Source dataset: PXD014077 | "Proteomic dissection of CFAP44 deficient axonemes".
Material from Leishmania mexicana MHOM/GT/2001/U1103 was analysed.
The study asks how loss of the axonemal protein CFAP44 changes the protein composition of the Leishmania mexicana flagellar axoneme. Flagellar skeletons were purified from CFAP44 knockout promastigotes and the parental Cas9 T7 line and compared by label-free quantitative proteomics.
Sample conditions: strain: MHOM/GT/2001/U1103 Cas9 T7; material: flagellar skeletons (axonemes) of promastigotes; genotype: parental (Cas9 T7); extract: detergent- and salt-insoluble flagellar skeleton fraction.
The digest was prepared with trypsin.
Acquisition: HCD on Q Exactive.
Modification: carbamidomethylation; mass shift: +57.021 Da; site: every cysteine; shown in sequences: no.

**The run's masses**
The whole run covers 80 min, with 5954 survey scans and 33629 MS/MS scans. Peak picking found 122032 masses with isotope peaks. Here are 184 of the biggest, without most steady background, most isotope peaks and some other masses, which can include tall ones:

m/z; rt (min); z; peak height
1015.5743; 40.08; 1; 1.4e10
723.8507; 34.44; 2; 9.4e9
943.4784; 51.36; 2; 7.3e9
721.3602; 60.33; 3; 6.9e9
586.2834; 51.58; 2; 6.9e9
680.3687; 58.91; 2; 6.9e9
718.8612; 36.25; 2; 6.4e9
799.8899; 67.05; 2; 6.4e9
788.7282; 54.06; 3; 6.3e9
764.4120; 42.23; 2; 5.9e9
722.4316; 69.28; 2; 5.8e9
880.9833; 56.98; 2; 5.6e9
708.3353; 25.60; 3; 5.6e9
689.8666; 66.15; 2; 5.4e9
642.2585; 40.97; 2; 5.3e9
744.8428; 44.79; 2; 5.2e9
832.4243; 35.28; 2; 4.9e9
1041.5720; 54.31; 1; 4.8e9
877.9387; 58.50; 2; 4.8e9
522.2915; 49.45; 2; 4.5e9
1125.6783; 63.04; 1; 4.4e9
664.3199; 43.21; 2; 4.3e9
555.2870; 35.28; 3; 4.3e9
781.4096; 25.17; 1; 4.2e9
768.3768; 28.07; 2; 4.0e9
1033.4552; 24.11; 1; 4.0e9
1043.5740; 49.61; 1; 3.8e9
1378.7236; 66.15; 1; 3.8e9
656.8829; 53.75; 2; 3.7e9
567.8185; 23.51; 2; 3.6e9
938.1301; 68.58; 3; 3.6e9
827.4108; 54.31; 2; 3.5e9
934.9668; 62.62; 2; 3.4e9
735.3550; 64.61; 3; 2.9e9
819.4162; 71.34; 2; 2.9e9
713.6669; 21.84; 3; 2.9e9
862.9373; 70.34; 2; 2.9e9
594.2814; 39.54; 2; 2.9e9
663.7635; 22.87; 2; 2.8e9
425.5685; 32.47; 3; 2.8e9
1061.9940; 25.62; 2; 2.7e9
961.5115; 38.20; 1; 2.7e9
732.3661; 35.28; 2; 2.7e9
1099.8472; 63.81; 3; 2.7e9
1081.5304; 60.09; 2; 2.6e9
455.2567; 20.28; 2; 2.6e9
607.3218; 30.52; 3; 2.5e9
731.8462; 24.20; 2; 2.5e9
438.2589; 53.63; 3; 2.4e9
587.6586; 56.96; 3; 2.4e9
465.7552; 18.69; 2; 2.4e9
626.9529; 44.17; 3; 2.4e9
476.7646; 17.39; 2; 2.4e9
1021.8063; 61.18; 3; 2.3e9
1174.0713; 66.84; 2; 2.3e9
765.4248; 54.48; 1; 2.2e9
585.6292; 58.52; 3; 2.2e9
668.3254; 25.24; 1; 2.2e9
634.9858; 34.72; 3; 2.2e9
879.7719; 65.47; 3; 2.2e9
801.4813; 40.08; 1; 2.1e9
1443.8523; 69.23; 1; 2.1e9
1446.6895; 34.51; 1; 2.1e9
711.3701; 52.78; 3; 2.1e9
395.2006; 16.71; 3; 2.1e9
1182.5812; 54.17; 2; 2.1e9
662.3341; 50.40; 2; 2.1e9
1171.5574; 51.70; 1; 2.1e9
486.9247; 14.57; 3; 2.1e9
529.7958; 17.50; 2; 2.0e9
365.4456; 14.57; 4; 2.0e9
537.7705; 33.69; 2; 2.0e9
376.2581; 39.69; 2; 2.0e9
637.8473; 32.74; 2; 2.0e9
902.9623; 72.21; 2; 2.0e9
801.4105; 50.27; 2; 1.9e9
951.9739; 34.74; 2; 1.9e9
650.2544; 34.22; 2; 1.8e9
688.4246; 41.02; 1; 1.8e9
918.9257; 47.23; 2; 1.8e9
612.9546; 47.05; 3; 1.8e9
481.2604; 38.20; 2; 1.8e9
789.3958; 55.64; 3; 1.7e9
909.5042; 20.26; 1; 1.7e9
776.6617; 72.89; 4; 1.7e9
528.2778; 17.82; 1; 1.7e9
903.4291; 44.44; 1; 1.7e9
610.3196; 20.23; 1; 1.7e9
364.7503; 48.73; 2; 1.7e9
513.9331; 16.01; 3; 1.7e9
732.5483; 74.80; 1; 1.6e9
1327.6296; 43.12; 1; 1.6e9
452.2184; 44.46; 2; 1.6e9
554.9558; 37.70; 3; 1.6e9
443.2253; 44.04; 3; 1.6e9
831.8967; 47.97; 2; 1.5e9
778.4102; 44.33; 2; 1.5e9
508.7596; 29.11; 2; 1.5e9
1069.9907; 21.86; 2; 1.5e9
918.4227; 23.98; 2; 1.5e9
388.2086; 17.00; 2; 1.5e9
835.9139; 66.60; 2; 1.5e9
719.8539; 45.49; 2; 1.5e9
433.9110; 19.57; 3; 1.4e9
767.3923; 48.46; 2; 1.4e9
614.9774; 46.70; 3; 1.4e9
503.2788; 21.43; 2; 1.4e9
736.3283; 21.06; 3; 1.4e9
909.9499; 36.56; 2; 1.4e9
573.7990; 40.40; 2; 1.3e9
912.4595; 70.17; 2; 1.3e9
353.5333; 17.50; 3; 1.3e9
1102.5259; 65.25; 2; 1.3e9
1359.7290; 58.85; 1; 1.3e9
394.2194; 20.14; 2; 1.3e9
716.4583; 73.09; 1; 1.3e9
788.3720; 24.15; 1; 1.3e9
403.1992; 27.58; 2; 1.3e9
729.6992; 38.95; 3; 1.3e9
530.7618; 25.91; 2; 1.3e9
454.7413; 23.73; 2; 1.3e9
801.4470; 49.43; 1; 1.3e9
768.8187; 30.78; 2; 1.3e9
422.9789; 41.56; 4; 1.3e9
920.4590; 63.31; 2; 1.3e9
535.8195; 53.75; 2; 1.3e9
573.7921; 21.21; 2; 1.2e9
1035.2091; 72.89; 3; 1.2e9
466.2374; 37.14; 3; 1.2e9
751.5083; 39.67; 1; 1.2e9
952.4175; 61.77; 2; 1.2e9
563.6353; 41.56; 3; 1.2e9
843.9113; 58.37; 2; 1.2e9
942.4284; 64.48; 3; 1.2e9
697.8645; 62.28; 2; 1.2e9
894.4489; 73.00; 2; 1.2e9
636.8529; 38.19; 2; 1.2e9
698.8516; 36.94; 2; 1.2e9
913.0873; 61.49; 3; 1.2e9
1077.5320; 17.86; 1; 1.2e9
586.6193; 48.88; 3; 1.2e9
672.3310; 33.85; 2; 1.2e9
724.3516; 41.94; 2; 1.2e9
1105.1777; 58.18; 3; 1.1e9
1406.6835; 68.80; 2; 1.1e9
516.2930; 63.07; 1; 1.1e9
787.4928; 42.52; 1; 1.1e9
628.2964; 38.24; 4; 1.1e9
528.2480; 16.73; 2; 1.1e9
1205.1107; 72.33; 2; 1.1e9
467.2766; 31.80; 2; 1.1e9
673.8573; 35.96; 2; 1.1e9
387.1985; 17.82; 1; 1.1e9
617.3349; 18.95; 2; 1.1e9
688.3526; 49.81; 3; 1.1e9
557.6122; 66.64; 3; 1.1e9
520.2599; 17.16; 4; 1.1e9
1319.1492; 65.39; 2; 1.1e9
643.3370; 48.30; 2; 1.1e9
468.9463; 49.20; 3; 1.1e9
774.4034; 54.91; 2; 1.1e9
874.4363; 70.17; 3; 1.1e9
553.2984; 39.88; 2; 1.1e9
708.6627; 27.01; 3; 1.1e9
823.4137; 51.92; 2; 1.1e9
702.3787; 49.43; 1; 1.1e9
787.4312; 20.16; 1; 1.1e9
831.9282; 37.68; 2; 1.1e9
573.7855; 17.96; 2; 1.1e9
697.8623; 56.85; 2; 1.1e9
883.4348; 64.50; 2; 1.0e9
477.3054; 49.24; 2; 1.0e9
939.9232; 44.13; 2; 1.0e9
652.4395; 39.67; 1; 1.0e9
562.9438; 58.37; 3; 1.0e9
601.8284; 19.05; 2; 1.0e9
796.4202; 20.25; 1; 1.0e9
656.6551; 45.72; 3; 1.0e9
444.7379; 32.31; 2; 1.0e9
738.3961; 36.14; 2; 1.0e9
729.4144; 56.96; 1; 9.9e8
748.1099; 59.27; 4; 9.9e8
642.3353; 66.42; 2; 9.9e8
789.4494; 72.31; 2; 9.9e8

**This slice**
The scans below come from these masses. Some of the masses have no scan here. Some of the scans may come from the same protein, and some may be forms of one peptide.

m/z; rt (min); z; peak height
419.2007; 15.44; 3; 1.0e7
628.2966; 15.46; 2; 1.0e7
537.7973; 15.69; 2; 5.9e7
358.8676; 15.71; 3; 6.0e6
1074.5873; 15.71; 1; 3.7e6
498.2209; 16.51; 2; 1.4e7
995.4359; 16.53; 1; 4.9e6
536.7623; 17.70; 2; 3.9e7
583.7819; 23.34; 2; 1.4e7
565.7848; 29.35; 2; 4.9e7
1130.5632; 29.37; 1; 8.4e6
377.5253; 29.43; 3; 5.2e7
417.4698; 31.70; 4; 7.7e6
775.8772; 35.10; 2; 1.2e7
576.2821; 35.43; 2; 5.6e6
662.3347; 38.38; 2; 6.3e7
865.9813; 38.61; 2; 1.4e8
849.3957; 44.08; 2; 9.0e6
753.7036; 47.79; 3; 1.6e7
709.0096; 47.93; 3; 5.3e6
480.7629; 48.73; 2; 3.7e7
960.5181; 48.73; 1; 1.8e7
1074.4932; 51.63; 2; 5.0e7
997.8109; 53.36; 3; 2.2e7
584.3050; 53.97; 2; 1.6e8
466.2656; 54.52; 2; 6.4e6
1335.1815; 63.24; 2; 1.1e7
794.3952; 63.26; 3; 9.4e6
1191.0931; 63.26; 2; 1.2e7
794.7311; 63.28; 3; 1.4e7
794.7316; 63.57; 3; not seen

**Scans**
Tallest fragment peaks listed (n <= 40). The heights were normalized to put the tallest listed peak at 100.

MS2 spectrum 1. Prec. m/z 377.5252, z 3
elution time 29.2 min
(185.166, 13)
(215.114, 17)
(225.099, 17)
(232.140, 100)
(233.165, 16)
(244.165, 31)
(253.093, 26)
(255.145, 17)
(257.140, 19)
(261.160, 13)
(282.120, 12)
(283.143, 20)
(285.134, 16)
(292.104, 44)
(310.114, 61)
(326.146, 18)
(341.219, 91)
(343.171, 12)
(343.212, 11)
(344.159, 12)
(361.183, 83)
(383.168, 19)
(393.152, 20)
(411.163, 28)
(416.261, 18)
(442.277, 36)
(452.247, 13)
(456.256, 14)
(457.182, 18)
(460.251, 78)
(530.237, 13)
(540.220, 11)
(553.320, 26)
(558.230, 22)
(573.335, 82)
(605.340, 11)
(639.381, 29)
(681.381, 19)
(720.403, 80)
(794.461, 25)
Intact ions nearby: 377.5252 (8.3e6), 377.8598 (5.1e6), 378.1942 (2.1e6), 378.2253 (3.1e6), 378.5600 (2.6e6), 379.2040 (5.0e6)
Peak labels: 232.140 (y(2)); 361.183 (y(3)); 460.251 (y(4)); 573.335 (y(5)); 720.403 (y(6)); 411.163 (b(4)); 558.230 (b(5)); 215.114 (y(2)-NH3); 343.171 (y(3)-H2O); 344.159 (y(3)-NH3); 393.152 (b(4)-H2O); 540.220 (b(5)-H2O); 383.168 (a(4)); 530.237 (a(5)); 225.099 (int(DH-CO)); 233.165 (int(FL-CO)); 253.093 (int(DH)); 257.140 (int(HF-CO)); 261.160 (int(FL)); 285.134 (int(HF)); 310.114 (int(GDH)); 457.182 (int(GDHF))
Call: TGDHFLVEGR
How sure: near certain, 99%
Lower-ranked matches: none

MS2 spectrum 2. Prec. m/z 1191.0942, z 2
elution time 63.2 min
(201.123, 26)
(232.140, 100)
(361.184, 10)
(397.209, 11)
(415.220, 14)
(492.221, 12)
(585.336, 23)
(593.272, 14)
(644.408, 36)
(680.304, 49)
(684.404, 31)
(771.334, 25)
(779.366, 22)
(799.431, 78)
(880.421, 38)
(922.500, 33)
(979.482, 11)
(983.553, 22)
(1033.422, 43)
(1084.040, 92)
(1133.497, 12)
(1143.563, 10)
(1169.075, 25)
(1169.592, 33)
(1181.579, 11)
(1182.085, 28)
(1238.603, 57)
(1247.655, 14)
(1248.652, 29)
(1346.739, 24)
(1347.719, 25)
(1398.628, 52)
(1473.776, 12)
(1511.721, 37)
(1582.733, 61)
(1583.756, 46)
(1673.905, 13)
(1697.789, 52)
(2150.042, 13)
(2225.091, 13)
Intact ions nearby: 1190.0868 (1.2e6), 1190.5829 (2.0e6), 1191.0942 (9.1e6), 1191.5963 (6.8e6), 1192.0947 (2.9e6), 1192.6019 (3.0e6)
Peak labels: 232.140 (y(2)); 361.184 (y(3)); 492.221 (y(4)); 593.272 (y(5)); 680.304 (y(6)); 779.366 (y(7)); 880.421 (y(8)); 979.482 (y(9)); 1181.579 (y(11)); 1238.603 (y(12)); 1398.628 (y(13)); 1511.721 (y(14)); 1582.733 (y(15)); 1697.789 (y(16)); 1084.040 (y(20)++); 415.220 (b(4)); 684.404 (b(6)); 799.431 (b(7)); 983.553 (b(9)); 1143.563 (b(10)); 2150.042 (b(20)); 397.209 (b(4)-H2O); 1182.085 (p-H2O++); 201.123 (int(IS))
Call: VDISLRDALCGTTVTVSTMEGR
How sure: near certain, 99%
Lower-ranked matches: none

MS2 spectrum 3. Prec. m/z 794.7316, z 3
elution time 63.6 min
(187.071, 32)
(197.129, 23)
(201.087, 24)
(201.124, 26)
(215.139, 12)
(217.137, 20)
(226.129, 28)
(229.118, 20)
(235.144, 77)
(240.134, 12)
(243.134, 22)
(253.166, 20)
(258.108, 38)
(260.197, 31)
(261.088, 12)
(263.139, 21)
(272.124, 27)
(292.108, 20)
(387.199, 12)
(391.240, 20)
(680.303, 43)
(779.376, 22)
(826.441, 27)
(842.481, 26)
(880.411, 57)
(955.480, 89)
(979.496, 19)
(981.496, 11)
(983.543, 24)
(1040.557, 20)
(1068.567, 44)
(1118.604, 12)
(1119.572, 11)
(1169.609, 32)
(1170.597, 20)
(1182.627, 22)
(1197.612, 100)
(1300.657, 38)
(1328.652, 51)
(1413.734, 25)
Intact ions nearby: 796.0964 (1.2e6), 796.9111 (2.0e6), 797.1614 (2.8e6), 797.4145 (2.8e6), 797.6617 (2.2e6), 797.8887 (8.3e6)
Peak labels: 680.303 (y(6)); 779.376 (y(7)); 880.411 (y(8)); 979.496 (y(9)); 983.543 (b(9))
Call: VDISLRDALCGTTVTVSTMEGR via the M+1 peak
How sure: toss-up, 60%
Lower-ranked matches: something else [toss-up, 40%]

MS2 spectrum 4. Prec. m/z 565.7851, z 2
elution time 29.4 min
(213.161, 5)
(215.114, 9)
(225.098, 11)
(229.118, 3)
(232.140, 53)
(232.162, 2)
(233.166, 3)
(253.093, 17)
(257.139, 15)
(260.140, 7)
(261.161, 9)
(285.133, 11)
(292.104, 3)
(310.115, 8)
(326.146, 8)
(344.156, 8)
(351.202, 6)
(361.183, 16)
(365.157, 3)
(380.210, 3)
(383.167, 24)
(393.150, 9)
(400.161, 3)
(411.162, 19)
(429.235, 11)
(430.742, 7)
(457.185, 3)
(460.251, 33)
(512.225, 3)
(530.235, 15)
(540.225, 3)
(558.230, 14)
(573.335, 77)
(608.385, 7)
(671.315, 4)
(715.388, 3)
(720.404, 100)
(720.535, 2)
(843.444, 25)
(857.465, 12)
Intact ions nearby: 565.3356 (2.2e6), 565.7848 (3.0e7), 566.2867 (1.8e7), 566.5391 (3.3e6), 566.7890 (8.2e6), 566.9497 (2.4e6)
The same neutral mass as scan 1, at another charge and at about the same time. Recurring here: that scan's b(4), b(5), y(2), y(3), y(4), y(5) and y(6).
Peak labels: 232.140 (y(2)); 361.183 (y(3)); 460.251 (y(4)); 573.335 (y(5)); 720.404 (y(6)); 857.465 (y(7)); 429.235 (y(7)++); 411.162 (b(4)); 558.230 (b(5)); 671.315 (b(6)); 215.114 (y(2)-NH3); 344.156 (y(3)-NH3); 393.150 (b(4)-H2O); 540.225 (b(5)-H2O); 383.167 (a(4)); 530.235 (a(5)); 213.161 (int(LV)); 225.098 (int(DH-CO)); 229.118 (int(VE)); 233.166 (int(FL-CO)); 253.093 (int(DH)); 257.139 (int(HF-CO)); 261.161 (int(FL)); 285.133 (int(HF)); 310.115 (int(GDH)); 400.161 (int(DHF)); 457.185 (int(GDHF))
Call: TGDHFLVEGR
How sure: near certain, 99%
Lower-ranked matches: none

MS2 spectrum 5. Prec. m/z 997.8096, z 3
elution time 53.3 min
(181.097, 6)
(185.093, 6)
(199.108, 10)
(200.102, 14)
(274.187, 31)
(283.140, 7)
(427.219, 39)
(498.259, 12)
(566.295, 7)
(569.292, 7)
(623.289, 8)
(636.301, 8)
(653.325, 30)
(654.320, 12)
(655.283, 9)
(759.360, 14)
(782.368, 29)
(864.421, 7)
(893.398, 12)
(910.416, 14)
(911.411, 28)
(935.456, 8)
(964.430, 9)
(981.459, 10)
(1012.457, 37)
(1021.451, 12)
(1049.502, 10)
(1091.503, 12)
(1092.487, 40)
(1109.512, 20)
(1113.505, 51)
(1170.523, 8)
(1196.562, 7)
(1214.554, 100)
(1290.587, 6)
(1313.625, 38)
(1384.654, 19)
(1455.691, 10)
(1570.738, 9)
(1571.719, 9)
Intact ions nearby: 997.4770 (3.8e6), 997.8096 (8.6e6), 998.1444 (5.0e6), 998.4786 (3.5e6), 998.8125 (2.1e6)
Peak labels: 274.187 (y(2)); 566.295 (y(4)); 653.325 (y(5)); 782.368 (y(6)); 911.411 (y(7)); 1012.457 (y(8)); 1113.505 (y(9)); 1214.554 (y(10)); 1313.625 (y(11)); 1384.654 (y(12)); 1455.691 (y(13)); 200.102 (b(2)); 910.416 (b(8)); 981.459 (b(9)); 1109.512 (b(11)); 636.301 (y(5)-NH3); 283.140 (b(3)-H2O); 655.283 (b(6)-NH3); 893.398 (b(8)-NH3); 964.430 (b(9)-NH3); 1021.451 (b(10)-NH3); 1091.503 (b(11)-H2O); 1092.487 (b(11)-NH3); 1290.587 (b(13)-NH3); 759.360 (b(15)-H2O++); 181.097 (int(PT-H2O)); 199.108 (int(PT)); 427.219 (int(PTLD)); 498.259 (int(PTLDA)); 569.292 (int(PTLDAA))
Call: QATWNATHAGAPTLDAAVTTTEESYEVR via the M+1 peak
How sure: near certain, 99%
Lower-ranked matches: none

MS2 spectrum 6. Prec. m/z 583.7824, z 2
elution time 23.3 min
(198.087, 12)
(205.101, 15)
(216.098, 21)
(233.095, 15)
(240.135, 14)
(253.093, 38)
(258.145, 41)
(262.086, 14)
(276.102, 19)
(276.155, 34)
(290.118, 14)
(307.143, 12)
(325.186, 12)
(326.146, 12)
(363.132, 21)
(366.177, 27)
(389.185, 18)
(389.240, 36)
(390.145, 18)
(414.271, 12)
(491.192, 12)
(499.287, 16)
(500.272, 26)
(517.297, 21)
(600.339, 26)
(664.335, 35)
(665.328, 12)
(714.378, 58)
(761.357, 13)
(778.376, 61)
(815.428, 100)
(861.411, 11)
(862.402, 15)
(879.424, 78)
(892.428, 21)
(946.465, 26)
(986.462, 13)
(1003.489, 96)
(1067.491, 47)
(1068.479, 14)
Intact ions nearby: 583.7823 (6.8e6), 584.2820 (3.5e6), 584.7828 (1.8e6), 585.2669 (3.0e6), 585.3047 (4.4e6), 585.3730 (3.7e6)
Peak labels: 276.155 (y(2)); 389.240 (y(3)); 517.297 (y(4)); 664.335 (y(5)); 778.376 (y(6)); 879.424 (y(7)); 1067.491 (y(9)); 389.185 (b(4)); 258.145 (y(2)-H2O); 499.287 (y(4)-H2O); 500.272 (y(4)-NH3); 600.339 (y(5)-CH4SO); 714.378 (y(6)-CH4SO); 761.357 (y(6)-NH3); 815.428 (y(7)-CH4SO); 861.411 (y(7)-H2O); 862.402 (y(7)-NH3); 946.465 (y(8)-CH4SO); 1003.489 (y(9)-CH4SO); 198.087 (int(TN-H2O)); 205.101 (int(MT-CO)); 216.098 (int(TN)); 233.095 (int(MT)); 262.086 (int(NM[Oxidation])); 276.102 (int(M[Oxidation]Q)); 290.118 (int(GMT)); 363.132 (int(TNM[Oxidation])); 390.145 (int(NM[Oxidation]Q)); 491.192 (int(TNM[Oxidation]Q))
Call: VGMTNM[Oxidation]QLEK
How sure: near certain, 99%
Lower-ranked matches: none

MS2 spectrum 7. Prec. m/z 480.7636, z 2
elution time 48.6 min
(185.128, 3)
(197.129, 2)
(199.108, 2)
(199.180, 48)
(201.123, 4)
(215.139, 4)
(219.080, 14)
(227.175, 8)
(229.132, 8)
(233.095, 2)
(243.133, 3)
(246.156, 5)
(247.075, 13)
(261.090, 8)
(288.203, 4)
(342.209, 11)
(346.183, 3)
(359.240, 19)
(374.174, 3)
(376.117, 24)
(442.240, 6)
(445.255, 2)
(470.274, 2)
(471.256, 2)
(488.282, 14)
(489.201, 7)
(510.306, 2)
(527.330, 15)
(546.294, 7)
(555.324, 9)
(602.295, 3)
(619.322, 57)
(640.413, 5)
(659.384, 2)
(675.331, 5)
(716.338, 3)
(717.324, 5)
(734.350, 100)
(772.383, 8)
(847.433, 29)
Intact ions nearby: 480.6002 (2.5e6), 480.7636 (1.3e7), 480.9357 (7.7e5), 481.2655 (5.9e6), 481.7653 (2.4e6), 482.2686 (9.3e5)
Peak labels: 246.156 (y(2)); 359.240 (y(3)); 488.282 (y(4)); 619.322 (y(5)); 734.350 (y(6)); 847.433 (y(7)); 227.175 (b(2)); 229.132 (y(2)-NH3); 470.274 (y(4)-H2O); 471.256 (y(4)-NH3); 716.338 (y(6)-H2O); 717.324 (y(6)-NH3); 199.180 (a(2)); 185.128 (int(LA)); 215.139 (int(EL-CO)); 219.080 (int(DM-CO)); 233.095 (int(ME-CO)); 243.133 (int(EL)); 247.075 (int(DM)); 261.090 (int(ME)); 374.174 (int(MEL)); 376.117 (int(DME)); 489.201 (int(LDME))
Call: LLDMELAR
How sure: near certain, 99%
Lower-ranked matches: none
Further peaks fit a co-eluting peptide: RDLGLIPEEELR/3 at m/z 480.60, with 288.203 (y(2)); 442.240 (b(4)); 555.324 (b(5)); 675.331 (y(5)); 772.383 (y(6))

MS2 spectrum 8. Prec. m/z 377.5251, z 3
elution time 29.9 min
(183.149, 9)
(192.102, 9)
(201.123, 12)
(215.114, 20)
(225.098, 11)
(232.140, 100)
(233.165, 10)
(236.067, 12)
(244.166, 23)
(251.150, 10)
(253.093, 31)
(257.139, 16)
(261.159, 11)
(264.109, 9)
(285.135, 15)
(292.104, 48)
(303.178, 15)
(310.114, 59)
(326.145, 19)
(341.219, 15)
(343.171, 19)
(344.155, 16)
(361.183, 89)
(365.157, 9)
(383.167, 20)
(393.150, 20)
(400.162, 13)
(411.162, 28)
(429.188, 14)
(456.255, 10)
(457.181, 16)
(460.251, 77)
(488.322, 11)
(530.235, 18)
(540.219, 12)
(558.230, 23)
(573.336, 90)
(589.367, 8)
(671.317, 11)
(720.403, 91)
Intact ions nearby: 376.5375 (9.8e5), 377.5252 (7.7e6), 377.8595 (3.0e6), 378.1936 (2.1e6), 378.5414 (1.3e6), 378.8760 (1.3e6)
Same precursor as scan 1. The peaks in common include that scan's b(4), b(5), y(2), y(3), y(4), y(5) and y(6).
Peak labels: 232.140 (y(2)); 361.183 (y(3)); 460.251 (y(4)); 573.336 (y(5)); 720.403 (y(6)); 411.162 (b(4)); 558.230 (b(5)); 671.317 (b(6)); 215.114 (y(2)-NH3); 343.171 (y(3)-H2O); 344.155 (y(3)-NH3); 393.150 (b(4)-H2O); 540.219 (b(5)-H2O); 383.167 (a(4)); 530.235 (a(5)); 225.098 (int(DH-CO)); 233.165 (int(FL-CO)); 253.093 (int(DH)); 257.139 (int(HF-CO)); 261.159 (int(FL)); 285.135 (int(HF)); 310.114 (int(GDH)); 400.162 (int(DHF)); 457.181 (int(GDHF))
Call: TGDHFLVEGR
How sure: near certain, 99%
Lower-ranked matches: none

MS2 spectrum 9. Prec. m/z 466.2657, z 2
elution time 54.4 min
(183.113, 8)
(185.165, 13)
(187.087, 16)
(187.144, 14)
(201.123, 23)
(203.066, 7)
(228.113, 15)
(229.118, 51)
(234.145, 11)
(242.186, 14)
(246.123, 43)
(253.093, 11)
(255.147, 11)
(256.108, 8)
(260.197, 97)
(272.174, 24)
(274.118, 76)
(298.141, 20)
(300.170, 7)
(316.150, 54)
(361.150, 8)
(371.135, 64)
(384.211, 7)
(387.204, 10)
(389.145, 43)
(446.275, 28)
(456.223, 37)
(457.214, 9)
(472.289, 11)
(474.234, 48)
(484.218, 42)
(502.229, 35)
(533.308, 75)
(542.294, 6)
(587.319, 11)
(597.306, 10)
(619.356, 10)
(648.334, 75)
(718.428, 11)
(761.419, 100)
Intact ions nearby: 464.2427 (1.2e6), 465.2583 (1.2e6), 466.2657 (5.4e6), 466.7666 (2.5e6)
Peak labels: 260.197 (y(2)); 446.275 (y(3)); 533.308 (y(4)); 648.334 (y(5)); 761.419 (y(6)); 242.186 (y(2)-H2O); 298.141 (int(LDS-H2O)); 316.150 (int(LDS)); 371.135 (int(DSW-H2O)); 387.204 (int(SWL)); 389.145 (int(DSW)); 502.229 (int(LDSW))
Call: AVLDSWLK
How sure: near certain, 99%
Lower-ranked matches: none

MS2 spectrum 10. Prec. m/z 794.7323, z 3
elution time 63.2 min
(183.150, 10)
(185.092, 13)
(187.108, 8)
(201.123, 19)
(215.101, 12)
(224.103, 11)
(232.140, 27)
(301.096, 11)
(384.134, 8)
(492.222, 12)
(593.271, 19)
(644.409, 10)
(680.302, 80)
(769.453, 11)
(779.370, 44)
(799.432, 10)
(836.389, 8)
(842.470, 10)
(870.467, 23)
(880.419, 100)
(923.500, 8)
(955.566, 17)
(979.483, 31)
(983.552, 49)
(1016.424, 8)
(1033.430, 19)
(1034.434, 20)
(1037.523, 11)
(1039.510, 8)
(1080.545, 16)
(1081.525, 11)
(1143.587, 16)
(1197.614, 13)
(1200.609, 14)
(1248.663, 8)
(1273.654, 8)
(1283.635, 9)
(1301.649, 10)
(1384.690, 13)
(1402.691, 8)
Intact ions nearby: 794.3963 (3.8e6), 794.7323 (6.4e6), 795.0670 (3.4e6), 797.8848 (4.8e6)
Peak labels: 232.140 (y(2)); 492.222 (y(4)); 593.271 (y(5)); 680.302 (y(6)); 779.370 (y(7)); 880.419 (y(8)); 979.483 (y(9)); 215.101 (b(2)); 799.432 (b(7)); 870.467 (b(8)); 983.552 (b(9)); 1143.587 (b(10)); 1200.609 (b(11)); 1301.649 (b(12)); 1402.691 (b(13)); 1283.635 (b(12)-H2O); 1384.690 (b(13)-H2O); 187.108 (a(2)); 842.470 (a(8)); 1273.654 (a(12)); 201.123 (int(IS))
Call: VDISLRDALCGTTVTVSTMEGR via the M+1 peak
How sure: near certain, 99%
Lower-ranked matches: none

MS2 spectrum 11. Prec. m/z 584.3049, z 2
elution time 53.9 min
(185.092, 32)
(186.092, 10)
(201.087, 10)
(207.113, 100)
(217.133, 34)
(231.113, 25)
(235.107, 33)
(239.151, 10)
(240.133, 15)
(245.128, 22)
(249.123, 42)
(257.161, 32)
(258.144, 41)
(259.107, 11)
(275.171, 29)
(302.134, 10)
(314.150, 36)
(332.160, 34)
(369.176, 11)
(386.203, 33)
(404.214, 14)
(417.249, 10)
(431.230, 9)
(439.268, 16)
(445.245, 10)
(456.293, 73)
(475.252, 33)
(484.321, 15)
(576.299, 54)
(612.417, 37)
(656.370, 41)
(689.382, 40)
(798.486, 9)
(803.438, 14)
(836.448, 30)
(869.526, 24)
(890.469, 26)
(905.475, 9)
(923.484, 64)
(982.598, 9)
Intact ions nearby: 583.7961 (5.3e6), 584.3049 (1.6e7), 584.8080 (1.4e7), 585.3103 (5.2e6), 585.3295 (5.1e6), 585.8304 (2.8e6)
Peak labels: 275.171 (y(2)); 404.214 (y(3)); 475.252 (y(4)); 576.299 (y(5)); 689.382 (y(6)); 836.448 (y(7)); 923.484 (y(8)); 245.128 (b(2)); 332.160 (b(3)); 257.161 (y(2)-H2O); 258.144 (y(2)-NH3); 386.203 (y(3)-H2O); 905.475 (y(8)-H2O); 314.150 (b(3)-H2O); 217.133 (a(2)); 185.092 (int(PS)); 201.087 (int(AE)); 207.113 (int(SF-CO)); 235.107 (int(SF)); 302.134 (int(TAE)); 445.245 (int(PSFL))
Call: FPSFLTAEQK
How sure: near certain, 99%
Lower-ranked matches: none

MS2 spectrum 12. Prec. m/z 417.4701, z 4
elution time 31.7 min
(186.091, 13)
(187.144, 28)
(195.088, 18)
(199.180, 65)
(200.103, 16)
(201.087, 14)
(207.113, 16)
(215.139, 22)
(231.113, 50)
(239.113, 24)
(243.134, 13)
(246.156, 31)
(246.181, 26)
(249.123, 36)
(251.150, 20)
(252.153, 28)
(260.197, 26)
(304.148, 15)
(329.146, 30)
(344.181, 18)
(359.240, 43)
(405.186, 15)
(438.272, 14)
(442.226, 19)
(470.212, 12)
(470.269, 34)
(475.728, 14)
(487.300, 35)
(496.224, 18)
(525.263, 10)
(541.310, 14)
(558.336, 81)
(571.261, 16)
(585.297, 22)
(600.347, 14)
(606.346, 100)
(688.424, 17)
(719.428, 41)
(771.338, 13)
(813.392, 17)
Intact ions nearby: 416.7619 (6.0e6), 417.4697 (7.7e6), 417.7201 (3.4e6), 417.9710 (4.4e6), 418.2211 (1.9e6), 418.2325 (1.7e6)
Peak labels: no assignments
Call: not identified

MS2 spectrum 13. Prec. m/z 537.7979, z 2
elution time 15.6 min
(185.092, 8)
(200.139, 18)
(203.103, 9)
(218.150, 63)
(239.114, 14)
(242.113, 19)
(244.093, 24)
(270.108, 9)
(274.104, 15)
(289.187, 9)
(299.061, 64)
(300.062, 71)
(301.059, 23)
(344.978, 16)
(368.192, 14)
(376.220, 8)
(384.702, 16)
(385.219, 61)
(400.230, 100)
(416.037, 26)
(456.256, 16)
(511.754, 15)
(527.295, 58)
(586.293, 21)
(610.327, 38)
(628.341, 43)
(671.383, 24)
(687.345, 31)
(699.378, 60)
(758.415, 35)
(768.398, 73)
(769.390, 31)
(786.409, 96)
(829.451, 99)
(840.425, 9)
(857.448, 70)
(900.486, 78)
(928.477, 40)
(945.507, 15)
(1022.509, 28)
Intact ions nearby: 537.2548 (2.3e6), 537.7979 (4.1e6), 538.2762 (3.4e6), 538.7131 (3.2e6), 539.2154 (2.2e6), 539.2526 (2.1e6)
Peak labels: 218.150 (y(2)); 289.187 (y(3)); 376.220 (y(4)); 385.219 (b(3)); 456.256 (b(4)); 527.295 (b(5)); 628.341 (b(6)); 699.378 (b(7)); 786.409 (b(8)); 857.448 (b(9)); 928.477 (b(10)); 200.139 (y(2)-H2O); 900.486 (y(10)-H2O); 368.192 (b(3)-NH3); 610.327 (b(6)-H2O); 768.398 (b(8)-H2O); 769.390 (b(8)-NH3); 384.702 (b(8)-H2O++); 840.425 (b(9)-NH3); 671.383 (a(7)); 758.415 (a(8)); 829.451 (a(9))
Call: RIDAATASAAK
How sure: near certain, 99%
Lower-ranked matches: none

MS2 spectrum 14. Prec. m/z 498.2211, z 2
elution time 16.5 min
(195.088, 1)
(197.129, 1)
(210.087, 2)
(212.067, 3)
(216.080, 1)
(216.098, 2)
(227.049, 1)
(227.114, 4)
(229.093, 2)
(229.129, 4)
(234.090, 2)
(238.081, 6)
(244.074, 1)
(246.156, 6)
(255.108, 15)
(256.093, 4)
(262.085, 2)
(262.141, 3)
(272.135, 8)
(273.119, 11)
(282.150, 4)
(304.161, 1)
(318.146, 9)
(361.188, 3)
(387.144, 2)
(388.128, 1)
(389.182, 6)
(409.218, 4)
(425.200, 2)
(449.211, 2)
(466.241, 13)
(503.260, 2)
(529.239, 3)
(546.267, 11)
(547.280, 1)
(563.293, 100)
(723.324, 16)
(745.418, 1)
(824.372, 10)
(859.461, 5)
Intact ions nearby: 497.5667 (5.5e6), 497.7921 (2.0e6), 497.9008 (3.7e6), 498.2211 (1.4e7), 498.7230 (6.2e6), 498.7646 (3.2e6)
Peak labels: 246.156 (y(2)); 409.218 (y(3)); 466.241 (y(4)); 563.293 (y(5)); 282.150 (y(5)++); 723.324 (y(6)); 824.372 (y(7)); 273.119 (b(3)); 229.129 (y(2)-NH3); 449.211 (y(4)-NH3); 546.267 (y(5)-NH3); 255.108 (b(3)-H2O); 256.093 (b(3)-NH3); 216.098 (int(NT)); 234.090 (int(TC-CO)); 244.074 (int(TC-H2O)); 262.085 (int(TC)); 318.146 (int(PGY)); 389.182 (int(PGYA))
Call: GNTCPGYAR
How sure: near certain, 99%
Lower-ranked matches: none

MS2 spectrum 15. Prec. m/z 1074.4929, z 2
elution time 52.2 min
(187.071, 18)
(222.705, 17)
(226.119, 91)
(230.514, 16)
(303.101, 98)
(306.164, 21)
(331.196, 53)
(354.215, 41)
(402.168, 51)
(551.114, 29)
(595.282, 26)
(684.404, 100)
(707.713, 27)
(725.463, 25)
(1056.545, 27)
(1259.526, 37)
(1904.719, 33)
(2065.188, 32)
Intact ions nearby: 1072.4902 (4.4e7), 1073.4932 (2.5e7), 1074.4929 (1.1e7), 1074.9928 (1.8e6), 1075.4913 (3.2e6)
Peak labels: 331.196 (y(3)); 684.404 (y(6)); 303.101 (b(2)); 402.168 (b(3)); 226.119 (int(PQ)); 354.215 (int(PQK))
Call: [Acetyl]-MEVNATLIDCCDPQKPSK
How sure: toss-up, 60%
Lower-ranked matches: something else [toss-up, 40%]

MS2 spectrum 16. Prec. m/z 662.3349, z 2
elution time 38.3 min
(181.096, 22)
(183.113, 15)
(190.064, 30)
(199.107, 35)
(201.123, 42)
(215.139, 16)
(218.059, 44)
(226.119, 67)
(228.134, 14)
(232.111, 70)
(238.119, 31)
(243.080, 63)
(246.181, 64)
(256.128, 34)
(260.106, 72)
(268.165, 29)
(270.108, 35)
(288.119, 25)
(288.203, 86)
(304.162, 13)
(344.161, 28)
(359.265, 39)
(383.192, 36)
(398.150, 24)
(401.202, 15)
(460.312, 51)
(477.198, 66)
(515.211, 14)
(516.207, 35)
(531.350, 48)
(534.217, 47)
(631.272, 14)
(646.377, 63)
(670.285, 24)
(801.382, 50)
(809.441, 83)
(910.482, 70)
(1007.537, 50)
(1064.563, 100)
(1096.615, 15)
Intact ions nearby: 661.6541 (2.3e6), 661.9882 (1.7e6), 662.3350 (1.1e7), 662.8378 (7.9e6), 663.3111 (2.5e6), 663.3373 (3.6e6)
Peak labels: 246.181 (y(2)); 359.265 (y(3)); 460.312 (y(4)); 531.350 (y(5)); 646.377 (y(6)); 809.441 (y(7)); 910.482 (y(8)); 1007.537 (y(9)); 1064.563 (y(10)); 260.106 (b(2)); 232.111 (a(2)); 181.096 (int(PT-H2O)); 190.064 (int(CG-CO)); 199.107 (int(PT)); 215.139 (int(TL)); 218.059 (int(CG)); 238.119 (int(GPT-H2O)); 256.128 (int(GPT)); 270.108 (int(DAT-H2O)); 288.119 (int(DAT)); 401.202 (int(DATL)); 477.198 (int(PTYD))
Call: VCGPTYDATLVK
How sure: near certain, 99%
Lower-ranked matches: none

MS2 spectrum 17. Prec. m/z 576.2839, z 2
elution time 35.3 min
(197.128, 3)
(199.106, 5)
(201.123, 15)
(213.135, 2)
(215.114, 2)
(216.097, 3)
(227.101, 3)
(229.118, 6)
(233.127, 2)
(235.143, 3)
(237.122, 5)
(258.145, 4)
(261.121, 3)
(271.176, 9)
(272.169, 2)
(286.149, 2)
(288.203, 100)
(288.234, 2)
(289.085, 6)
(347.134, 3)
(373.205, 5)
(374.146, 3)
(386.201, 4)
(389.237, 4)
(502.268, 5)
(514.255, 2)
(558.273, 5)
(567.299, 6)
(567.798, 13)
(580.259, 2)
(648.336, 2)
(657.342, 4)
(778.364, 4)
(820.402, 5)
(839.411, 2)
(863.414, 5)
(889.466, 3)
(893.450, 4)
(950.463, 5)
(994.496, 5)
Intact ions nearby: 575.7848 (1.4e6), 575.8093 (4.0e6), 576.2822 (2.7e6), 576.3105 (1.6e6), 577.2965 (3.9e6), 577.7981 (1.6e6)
Peak labels: 389.237 (y(3)); 648.336 (y(5)); 863.414 (y(7)); 258.145 (y(2)-H2O)
Call: VGMTNMQLEK via the M+1 peak
How sure: likely, 70%
Lower-ranked matches: something else [long shot, 30%]

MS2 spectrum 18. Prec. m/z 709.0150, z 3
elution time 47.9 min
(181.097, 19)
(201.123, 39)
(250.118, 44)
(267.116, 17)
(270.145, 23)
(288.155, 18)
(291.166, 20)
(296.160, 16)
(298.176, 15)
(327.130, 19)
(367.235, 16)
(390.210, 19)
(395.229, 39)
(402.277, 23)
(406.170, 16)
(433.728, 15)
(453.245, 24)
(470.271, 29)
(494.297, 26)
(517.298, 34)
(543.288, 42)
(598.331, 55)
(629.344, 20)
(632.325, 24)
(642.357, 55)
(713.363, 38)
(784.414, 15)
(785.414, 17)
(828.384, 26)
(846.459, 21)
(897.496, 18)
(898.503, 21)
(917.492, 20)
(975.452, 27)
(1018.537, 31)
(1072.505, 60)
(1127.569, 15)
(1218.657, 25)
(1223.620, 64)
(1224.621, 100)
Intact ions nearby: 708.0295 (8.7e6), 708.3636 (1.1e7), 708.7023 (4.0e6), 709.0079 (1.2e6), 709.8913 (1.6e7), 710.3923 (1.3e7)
Peak labels: 470.271 (y(4)); 598.331 (y(6)); 713.363 (y(7)); 828.384 (y(8)); 975.452 (y(9)); 1072.505 (y(10)); 543.288 (b(5)); 642.357 (b(6)); 390.210 (b(7)++); 433.728 (b(8)++); 453.245 (y(4)-NH3); 296.160 (int(PPT))
Call: SRGIEVHSWPFDDGAPPTR via the M+1 peak
How sure: near certain, 99%
Lower-ranked matches: none

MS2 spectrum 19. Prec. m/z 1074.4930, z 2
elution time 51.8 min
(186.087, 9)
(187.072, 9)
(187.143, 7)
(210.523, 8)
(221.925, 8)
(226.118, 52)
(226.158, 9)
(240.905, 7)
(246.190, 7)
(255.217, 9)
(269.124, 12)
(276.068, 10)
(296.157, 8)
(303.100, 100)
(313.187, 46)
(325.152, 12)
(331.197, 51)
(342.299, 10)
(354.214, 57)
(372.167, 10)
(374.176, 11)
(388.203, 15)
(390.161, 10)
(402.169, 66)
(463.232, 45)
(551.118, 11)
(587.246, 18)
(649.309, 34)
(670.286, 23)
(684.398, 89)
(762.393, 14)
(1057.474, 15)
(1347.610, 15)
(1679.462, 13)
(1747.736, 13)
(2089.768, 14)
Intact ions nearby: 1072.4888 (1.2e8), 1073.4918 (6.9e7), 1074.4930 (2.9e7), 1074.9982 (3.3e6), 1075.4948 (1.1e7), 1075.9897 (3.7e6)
Peak labels: 331.197 (y(3)); 684.398 (y(6)); 1347.610 (y(11)); 303.100 (b(2)); 402.169 (b(3)); 587.246 (b(5)); 313.187 (y(3)-H2O); 670.286 (b(6)-H2O); 374.176 (a(3)); 186.087 (int(NA)); 226.118 (int(PQ)); 354.214 (int(PQK)); 551.118 (int(DCCD))
Call: [Acetyl]-MEVNATLIDCCDPQKPSK
How sure: very likely, 90%
Lower-ranked matches: none

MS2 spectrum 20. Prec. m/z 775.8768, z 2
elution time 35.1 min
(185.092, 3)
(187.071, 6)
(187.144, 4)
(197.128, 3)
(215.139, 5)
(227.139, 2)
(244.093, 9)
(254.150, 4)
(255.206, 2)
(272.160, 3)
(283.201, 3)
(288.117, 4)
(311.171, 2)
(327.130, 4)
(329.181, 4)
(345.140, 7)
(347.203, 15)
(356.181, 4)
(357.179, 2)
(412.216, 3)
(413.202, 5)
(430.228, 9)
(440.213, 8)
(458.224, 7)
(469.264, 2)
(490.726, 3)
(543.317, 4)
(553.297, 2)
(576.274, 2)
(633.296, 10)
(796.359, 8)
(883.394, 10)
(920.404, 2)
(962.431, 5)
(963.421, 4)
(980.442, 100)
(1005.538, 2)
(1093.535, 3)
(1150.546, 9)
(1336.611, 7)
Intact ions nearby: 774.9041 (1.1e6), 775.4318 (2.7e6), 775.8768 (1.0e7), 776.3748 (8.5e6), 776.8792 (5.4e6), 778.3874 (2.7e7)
Peak labels: 347.203 (y(3)); 576.274 (y(6)); 633.296 (y(7)); 796.359 (y(8)); 883.394 (y(9)); 980.442 (y(10)); 490.726 (y(10)++); 1093.535 (y(11)); 1150.546 (y(12)); 1336.611 (y(14)); 215.139 (b(2)); 272.160 (b(3)); 458.224 (b(5)); 962.431 (y(10)-H2O); 963.421 (y(10)-NH3); 197.128 (b(2)-H2O); 254.150 (b(3)-H2O); 440.213 (b(5)-H2O); 553.297 (b(6)-H2O); 187.144 (a(2)); 430.228 (a(5)); 185.092 (int(PS)); 187.071 (int(GE)); 244.093 (int(GEG)); 288.117 (int(TGE)); 345.140 (int(TGEG)); 357.179 (int(GEGL))
Call: ITGEGLPSYGGGDATR
How sure: near certain, 99%
Lower-ranked matches: none

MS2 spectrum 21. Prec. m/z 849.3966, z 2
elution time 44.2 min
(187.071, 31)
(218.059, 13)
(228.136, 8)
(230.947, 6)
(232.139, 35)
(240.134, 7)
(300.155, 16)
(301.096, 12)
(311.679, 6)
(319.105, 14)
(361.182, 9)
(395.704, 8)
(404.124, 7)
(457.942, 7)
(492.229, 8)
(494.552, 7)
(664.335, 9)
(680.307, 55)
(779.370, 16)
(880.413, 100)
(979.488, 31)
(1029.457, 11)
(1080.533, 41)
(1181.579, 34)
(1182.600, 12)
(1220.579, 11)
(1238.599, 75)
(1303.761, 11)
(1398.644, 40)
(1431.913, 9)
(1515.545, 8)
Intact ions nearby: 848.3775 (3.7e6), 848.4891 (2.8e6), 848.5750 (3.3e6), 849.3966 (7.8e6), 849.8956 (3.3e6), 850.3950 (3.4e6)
Against scan 2, this peptide measures about 683.40 Da lighter. Recurring here: that scan's y(4), y(6), y(7), y(8), y(9), y(11), y(12) and y(13). Moved by the same mass: scan 2's b(9) to 300.155 (b(3) here).
Peak labels: 232.139 (y(2)); 361.182 (y(3)); 492.229 (y(4)); 680.307 (y(6)); 779.370 (y(7)); 880.413 (y(8)); 979.488 (y(9)); 1080.533 (y(10)); 1181.579 (y(11)); 1238.599 (y(12)); 1398.644 (y(13)); 187.071 (b(2)); 300.155 (b(3)); 1220.579 (y(12)-H2O); 218.059 (int(CG)); 301.096 (int(CGT-H2O)); 319.105 (int(CGT))
Call: DALCGTTVTVSTMEGR
How sure: near certain, 99%
Lower-ranked matches: none

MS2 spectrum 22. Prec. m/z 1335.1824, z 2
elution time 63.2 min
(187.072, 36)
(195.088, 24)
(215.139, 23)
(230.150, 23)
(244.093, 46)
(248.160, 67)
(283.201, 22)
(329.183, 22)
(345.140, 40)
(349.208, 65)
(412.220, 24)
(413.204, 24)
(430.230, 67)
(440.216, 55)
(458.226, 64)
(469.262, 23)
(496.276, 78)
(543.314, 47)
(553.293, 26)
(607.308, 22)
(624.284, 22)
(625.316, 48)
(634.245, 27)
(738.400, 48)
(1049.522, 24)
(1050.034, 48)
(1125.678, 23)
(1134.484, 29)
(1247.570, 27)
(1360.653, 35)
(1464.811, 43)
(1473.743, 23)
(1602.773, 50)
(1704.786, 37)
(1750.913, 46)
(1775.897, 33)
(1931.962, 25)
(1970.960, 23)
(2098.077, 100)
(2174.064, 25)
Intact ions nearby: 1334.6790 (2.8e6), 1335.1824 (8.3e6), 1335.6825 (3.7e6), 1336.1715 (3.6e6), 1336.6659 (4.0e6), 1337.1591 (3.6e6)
Peak labels: 248.160 (y(2)); 349.208 (y(3)); 496.276 (y(4)); 625.316 (y(5)); 738.400 (y(6)); 1464.811 (y(13)); 1750.913 (y(17)); 2098.077 (y(20)); 1049.522 (y(20)++); 215.139 (b(2)); 458.226 (b(5)); 1704.786 (b(18)); 230.150 (y(2)-H2O); 607.308 (y(5)-H2O); 440.216 (b(5)-H2O); 553.293 (b(6)-H2O); 430.230 (a(5)); 187.072 (int(GE)); 244.093 (int(GEG)); 345.140 (int(TGEG))
Call: ITGEGLPSYGGGDATRGDLIIEFTTK via the M+1 peak
How sure: very likely, 90%
Lower-ranked matches: none

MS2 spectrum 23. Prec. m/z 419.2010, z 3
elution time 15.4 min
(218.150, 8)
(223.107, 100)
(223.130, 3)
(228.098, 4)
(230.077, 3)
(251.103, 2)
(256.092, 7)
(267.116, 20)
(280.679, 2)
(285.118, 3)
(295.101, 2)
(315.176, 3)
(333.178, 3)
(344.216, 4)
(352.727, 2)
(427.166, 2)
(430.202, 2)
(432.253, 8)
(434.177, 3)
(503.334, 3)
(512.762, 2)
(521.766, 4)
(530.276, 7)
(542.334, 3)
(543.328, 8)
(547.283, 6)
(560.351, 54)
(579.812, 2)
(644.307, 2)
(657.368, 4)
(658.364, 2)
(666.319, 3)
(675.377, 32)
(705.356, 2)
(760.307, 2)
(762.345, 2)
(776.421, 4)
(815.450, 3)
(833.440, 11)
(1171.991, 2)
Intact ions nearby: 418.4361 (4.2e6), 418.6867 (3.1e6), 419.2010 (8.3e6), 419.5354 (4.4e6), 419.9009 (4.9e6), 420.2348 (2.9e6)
Peak labels: 503.334 (y(4)); 560.351 (y(5)); 280.679 (y(5)++); 675.377 (y(6)); 776.421 (y(7)); 833.440 (y(8)); 251.103 (b(2)); 542.334 (y(5)-H2O); 543.328 (y(5)-NH3); 657.368 (y(6)-H2O); 658.364 (y(6)-NH3); 815.450 (y(8)-H2O); 223.107 (a(2)); 230.077 (int(GDG)); 315.176 (int(GTR)); 430.202 (int(DGTR))
Call: SYGDGTDGTRVK
How sure: near certain, 99%
Lower-ranked matches: none

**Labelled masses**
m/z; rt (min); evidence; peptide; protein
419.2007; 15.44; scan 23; SYGDGTDGTRVK; Elongation of fatty acids protein (E9B2P1)
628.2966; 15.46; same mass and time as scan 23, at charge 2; SYGDGTDGTRVK; Elongation of fatty acids protein (E9B2P1)
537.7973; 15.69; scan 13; RIDAATASAAK; Elongation of fatty acids protein (E9B2P1)
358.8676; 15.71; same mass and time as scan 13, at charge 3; RIDAATASAAK; Elongation of fatty acids protein (E9B2P1)
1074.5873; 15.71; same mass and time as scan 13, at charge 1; RIDAATASAAK; Elongation of fatty acids protein (E9B2P1)
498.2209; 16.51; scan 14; GNTCPGYAR; Heat shock protein-like protein (E9B2X2)
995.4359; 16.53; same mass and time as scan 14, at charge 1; GNTCPGYAR; Heat shock protein-like protein (E9B2X2)
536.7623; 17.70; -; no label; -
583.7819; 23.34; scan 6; VGMTNM[Oxidation]QLEK; Elongation of fatty acids protein (E9B2P1)
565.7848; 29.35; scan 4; TGDHFLVEGR; Heat shock protein-like protein (E9B2X2)
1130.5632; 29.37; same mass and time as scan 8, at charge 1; TGDHFLVEGR; Heat shock protein-like protein (E9B2X2)
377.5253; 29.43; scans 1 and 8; TGDHFLVEGR; Heat shock protein-like protein (E9B2X2)
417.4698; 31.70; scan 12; no label; -
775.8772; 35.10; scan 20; ITGEGLPSYGGGDATR; Heat shock protein-like protein (E9B2X2)
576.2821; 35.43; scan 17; VGMTNMQLEK via the M+1 peak (uncertain); Elongation of fatty acids protein (E9B2P1), if the peptide is right
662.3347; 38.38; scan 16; VCGPTYDATLVK; Protein tyrosine phosphatase PRL-1 (E9AQI0)
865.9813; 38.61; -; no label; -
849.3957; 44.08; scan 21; DALCGTTVTVSTMEGR; Heat shock protein-like protein (E9B2X2)
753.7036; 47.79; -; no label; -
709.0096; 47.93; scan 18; SRGIEVHSWPFDDGAPPTR via the M+1 peak; Protein tyrosine phosphatase PRL-1 (E9AQI0)
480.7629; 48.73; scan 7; LLDMELAR; Protein tyrosine phosphatase PRL-1 (E9AQI0)
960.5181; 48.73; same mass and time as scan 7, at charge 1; LLDMELAR; Protein tyrosine phosphatase PRL-1 (E9AQI0)
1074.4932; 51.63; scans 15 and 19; [Acetyl]-MEVNATLIDCCDPQKPSK; Protein tyrosine phosphatase PRL-1 (E9AQI0)
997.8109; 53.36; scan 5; QATWNATHAGAPTLDAAVTTTEESYEVR via the M+1 peak; Heat shock protein-like protein (E9B2X2)
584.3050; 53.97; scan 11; FPSFLTAEQK; Heat shock protein-like protein (E9B2X2)
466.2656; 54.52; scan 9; AVLDSWLK; Protein tyrosine phosphatase PRL-1 (E9AQI0)
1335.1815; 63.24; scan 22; ITGEGLPSYGGGDATRGDLIIEFTTK via the M+1 peak; Heat shock protein-like protein (E9B2X2)
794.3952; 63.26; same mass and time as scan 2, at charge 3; VDISLRDALCGTTVTVSTMEGR; Heat shock protein-like protein (E9B2X2)
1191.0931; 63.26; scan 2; VDISLRDALCGTTVTVSTMEGR; Heat shock protein-like protein (E9B2X2)
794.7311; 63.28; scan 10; VDISLRDALCGTTVTVSTMEGR via the M+1 peak; Heat shock protein-like protein (E9B2X2)
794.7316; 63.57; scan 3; VDISLRDALCGTTVTVSTMEGR via the M+1 peak (uncertain); Heat shock protein-like protein (E9B2X2), if the peptide is right

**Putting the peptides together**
- Scans 1, 2, 4, 5, 8, 10, 11, 14, 20, 21 and 22: 8 peptides of Heat shock protein-like protein (LMXM_31_1940, E9B2X2). These scans cover residues 161-188, 195-213, 239-260 and 278-313 of its 323 residues. Scan 3 may belong here too.
- Scans 6, 13 and 23: 3 peptides of Elongation of fatty acids protein (LMXM_31_1160, E9B2P1). These scans cover residues 310-320 and 327-348 of its 381 residues. Scan 17 may belong here too.
- Scans 7, 9, 16, 18 and 19: 5 peptides of Protein tyrosine phosphatase PRL-1 (LMXM_16_0230, E9AQI0). These scans cover residues 1-18 and 52-98 of its 175 residues. Scan 15 may belong here too.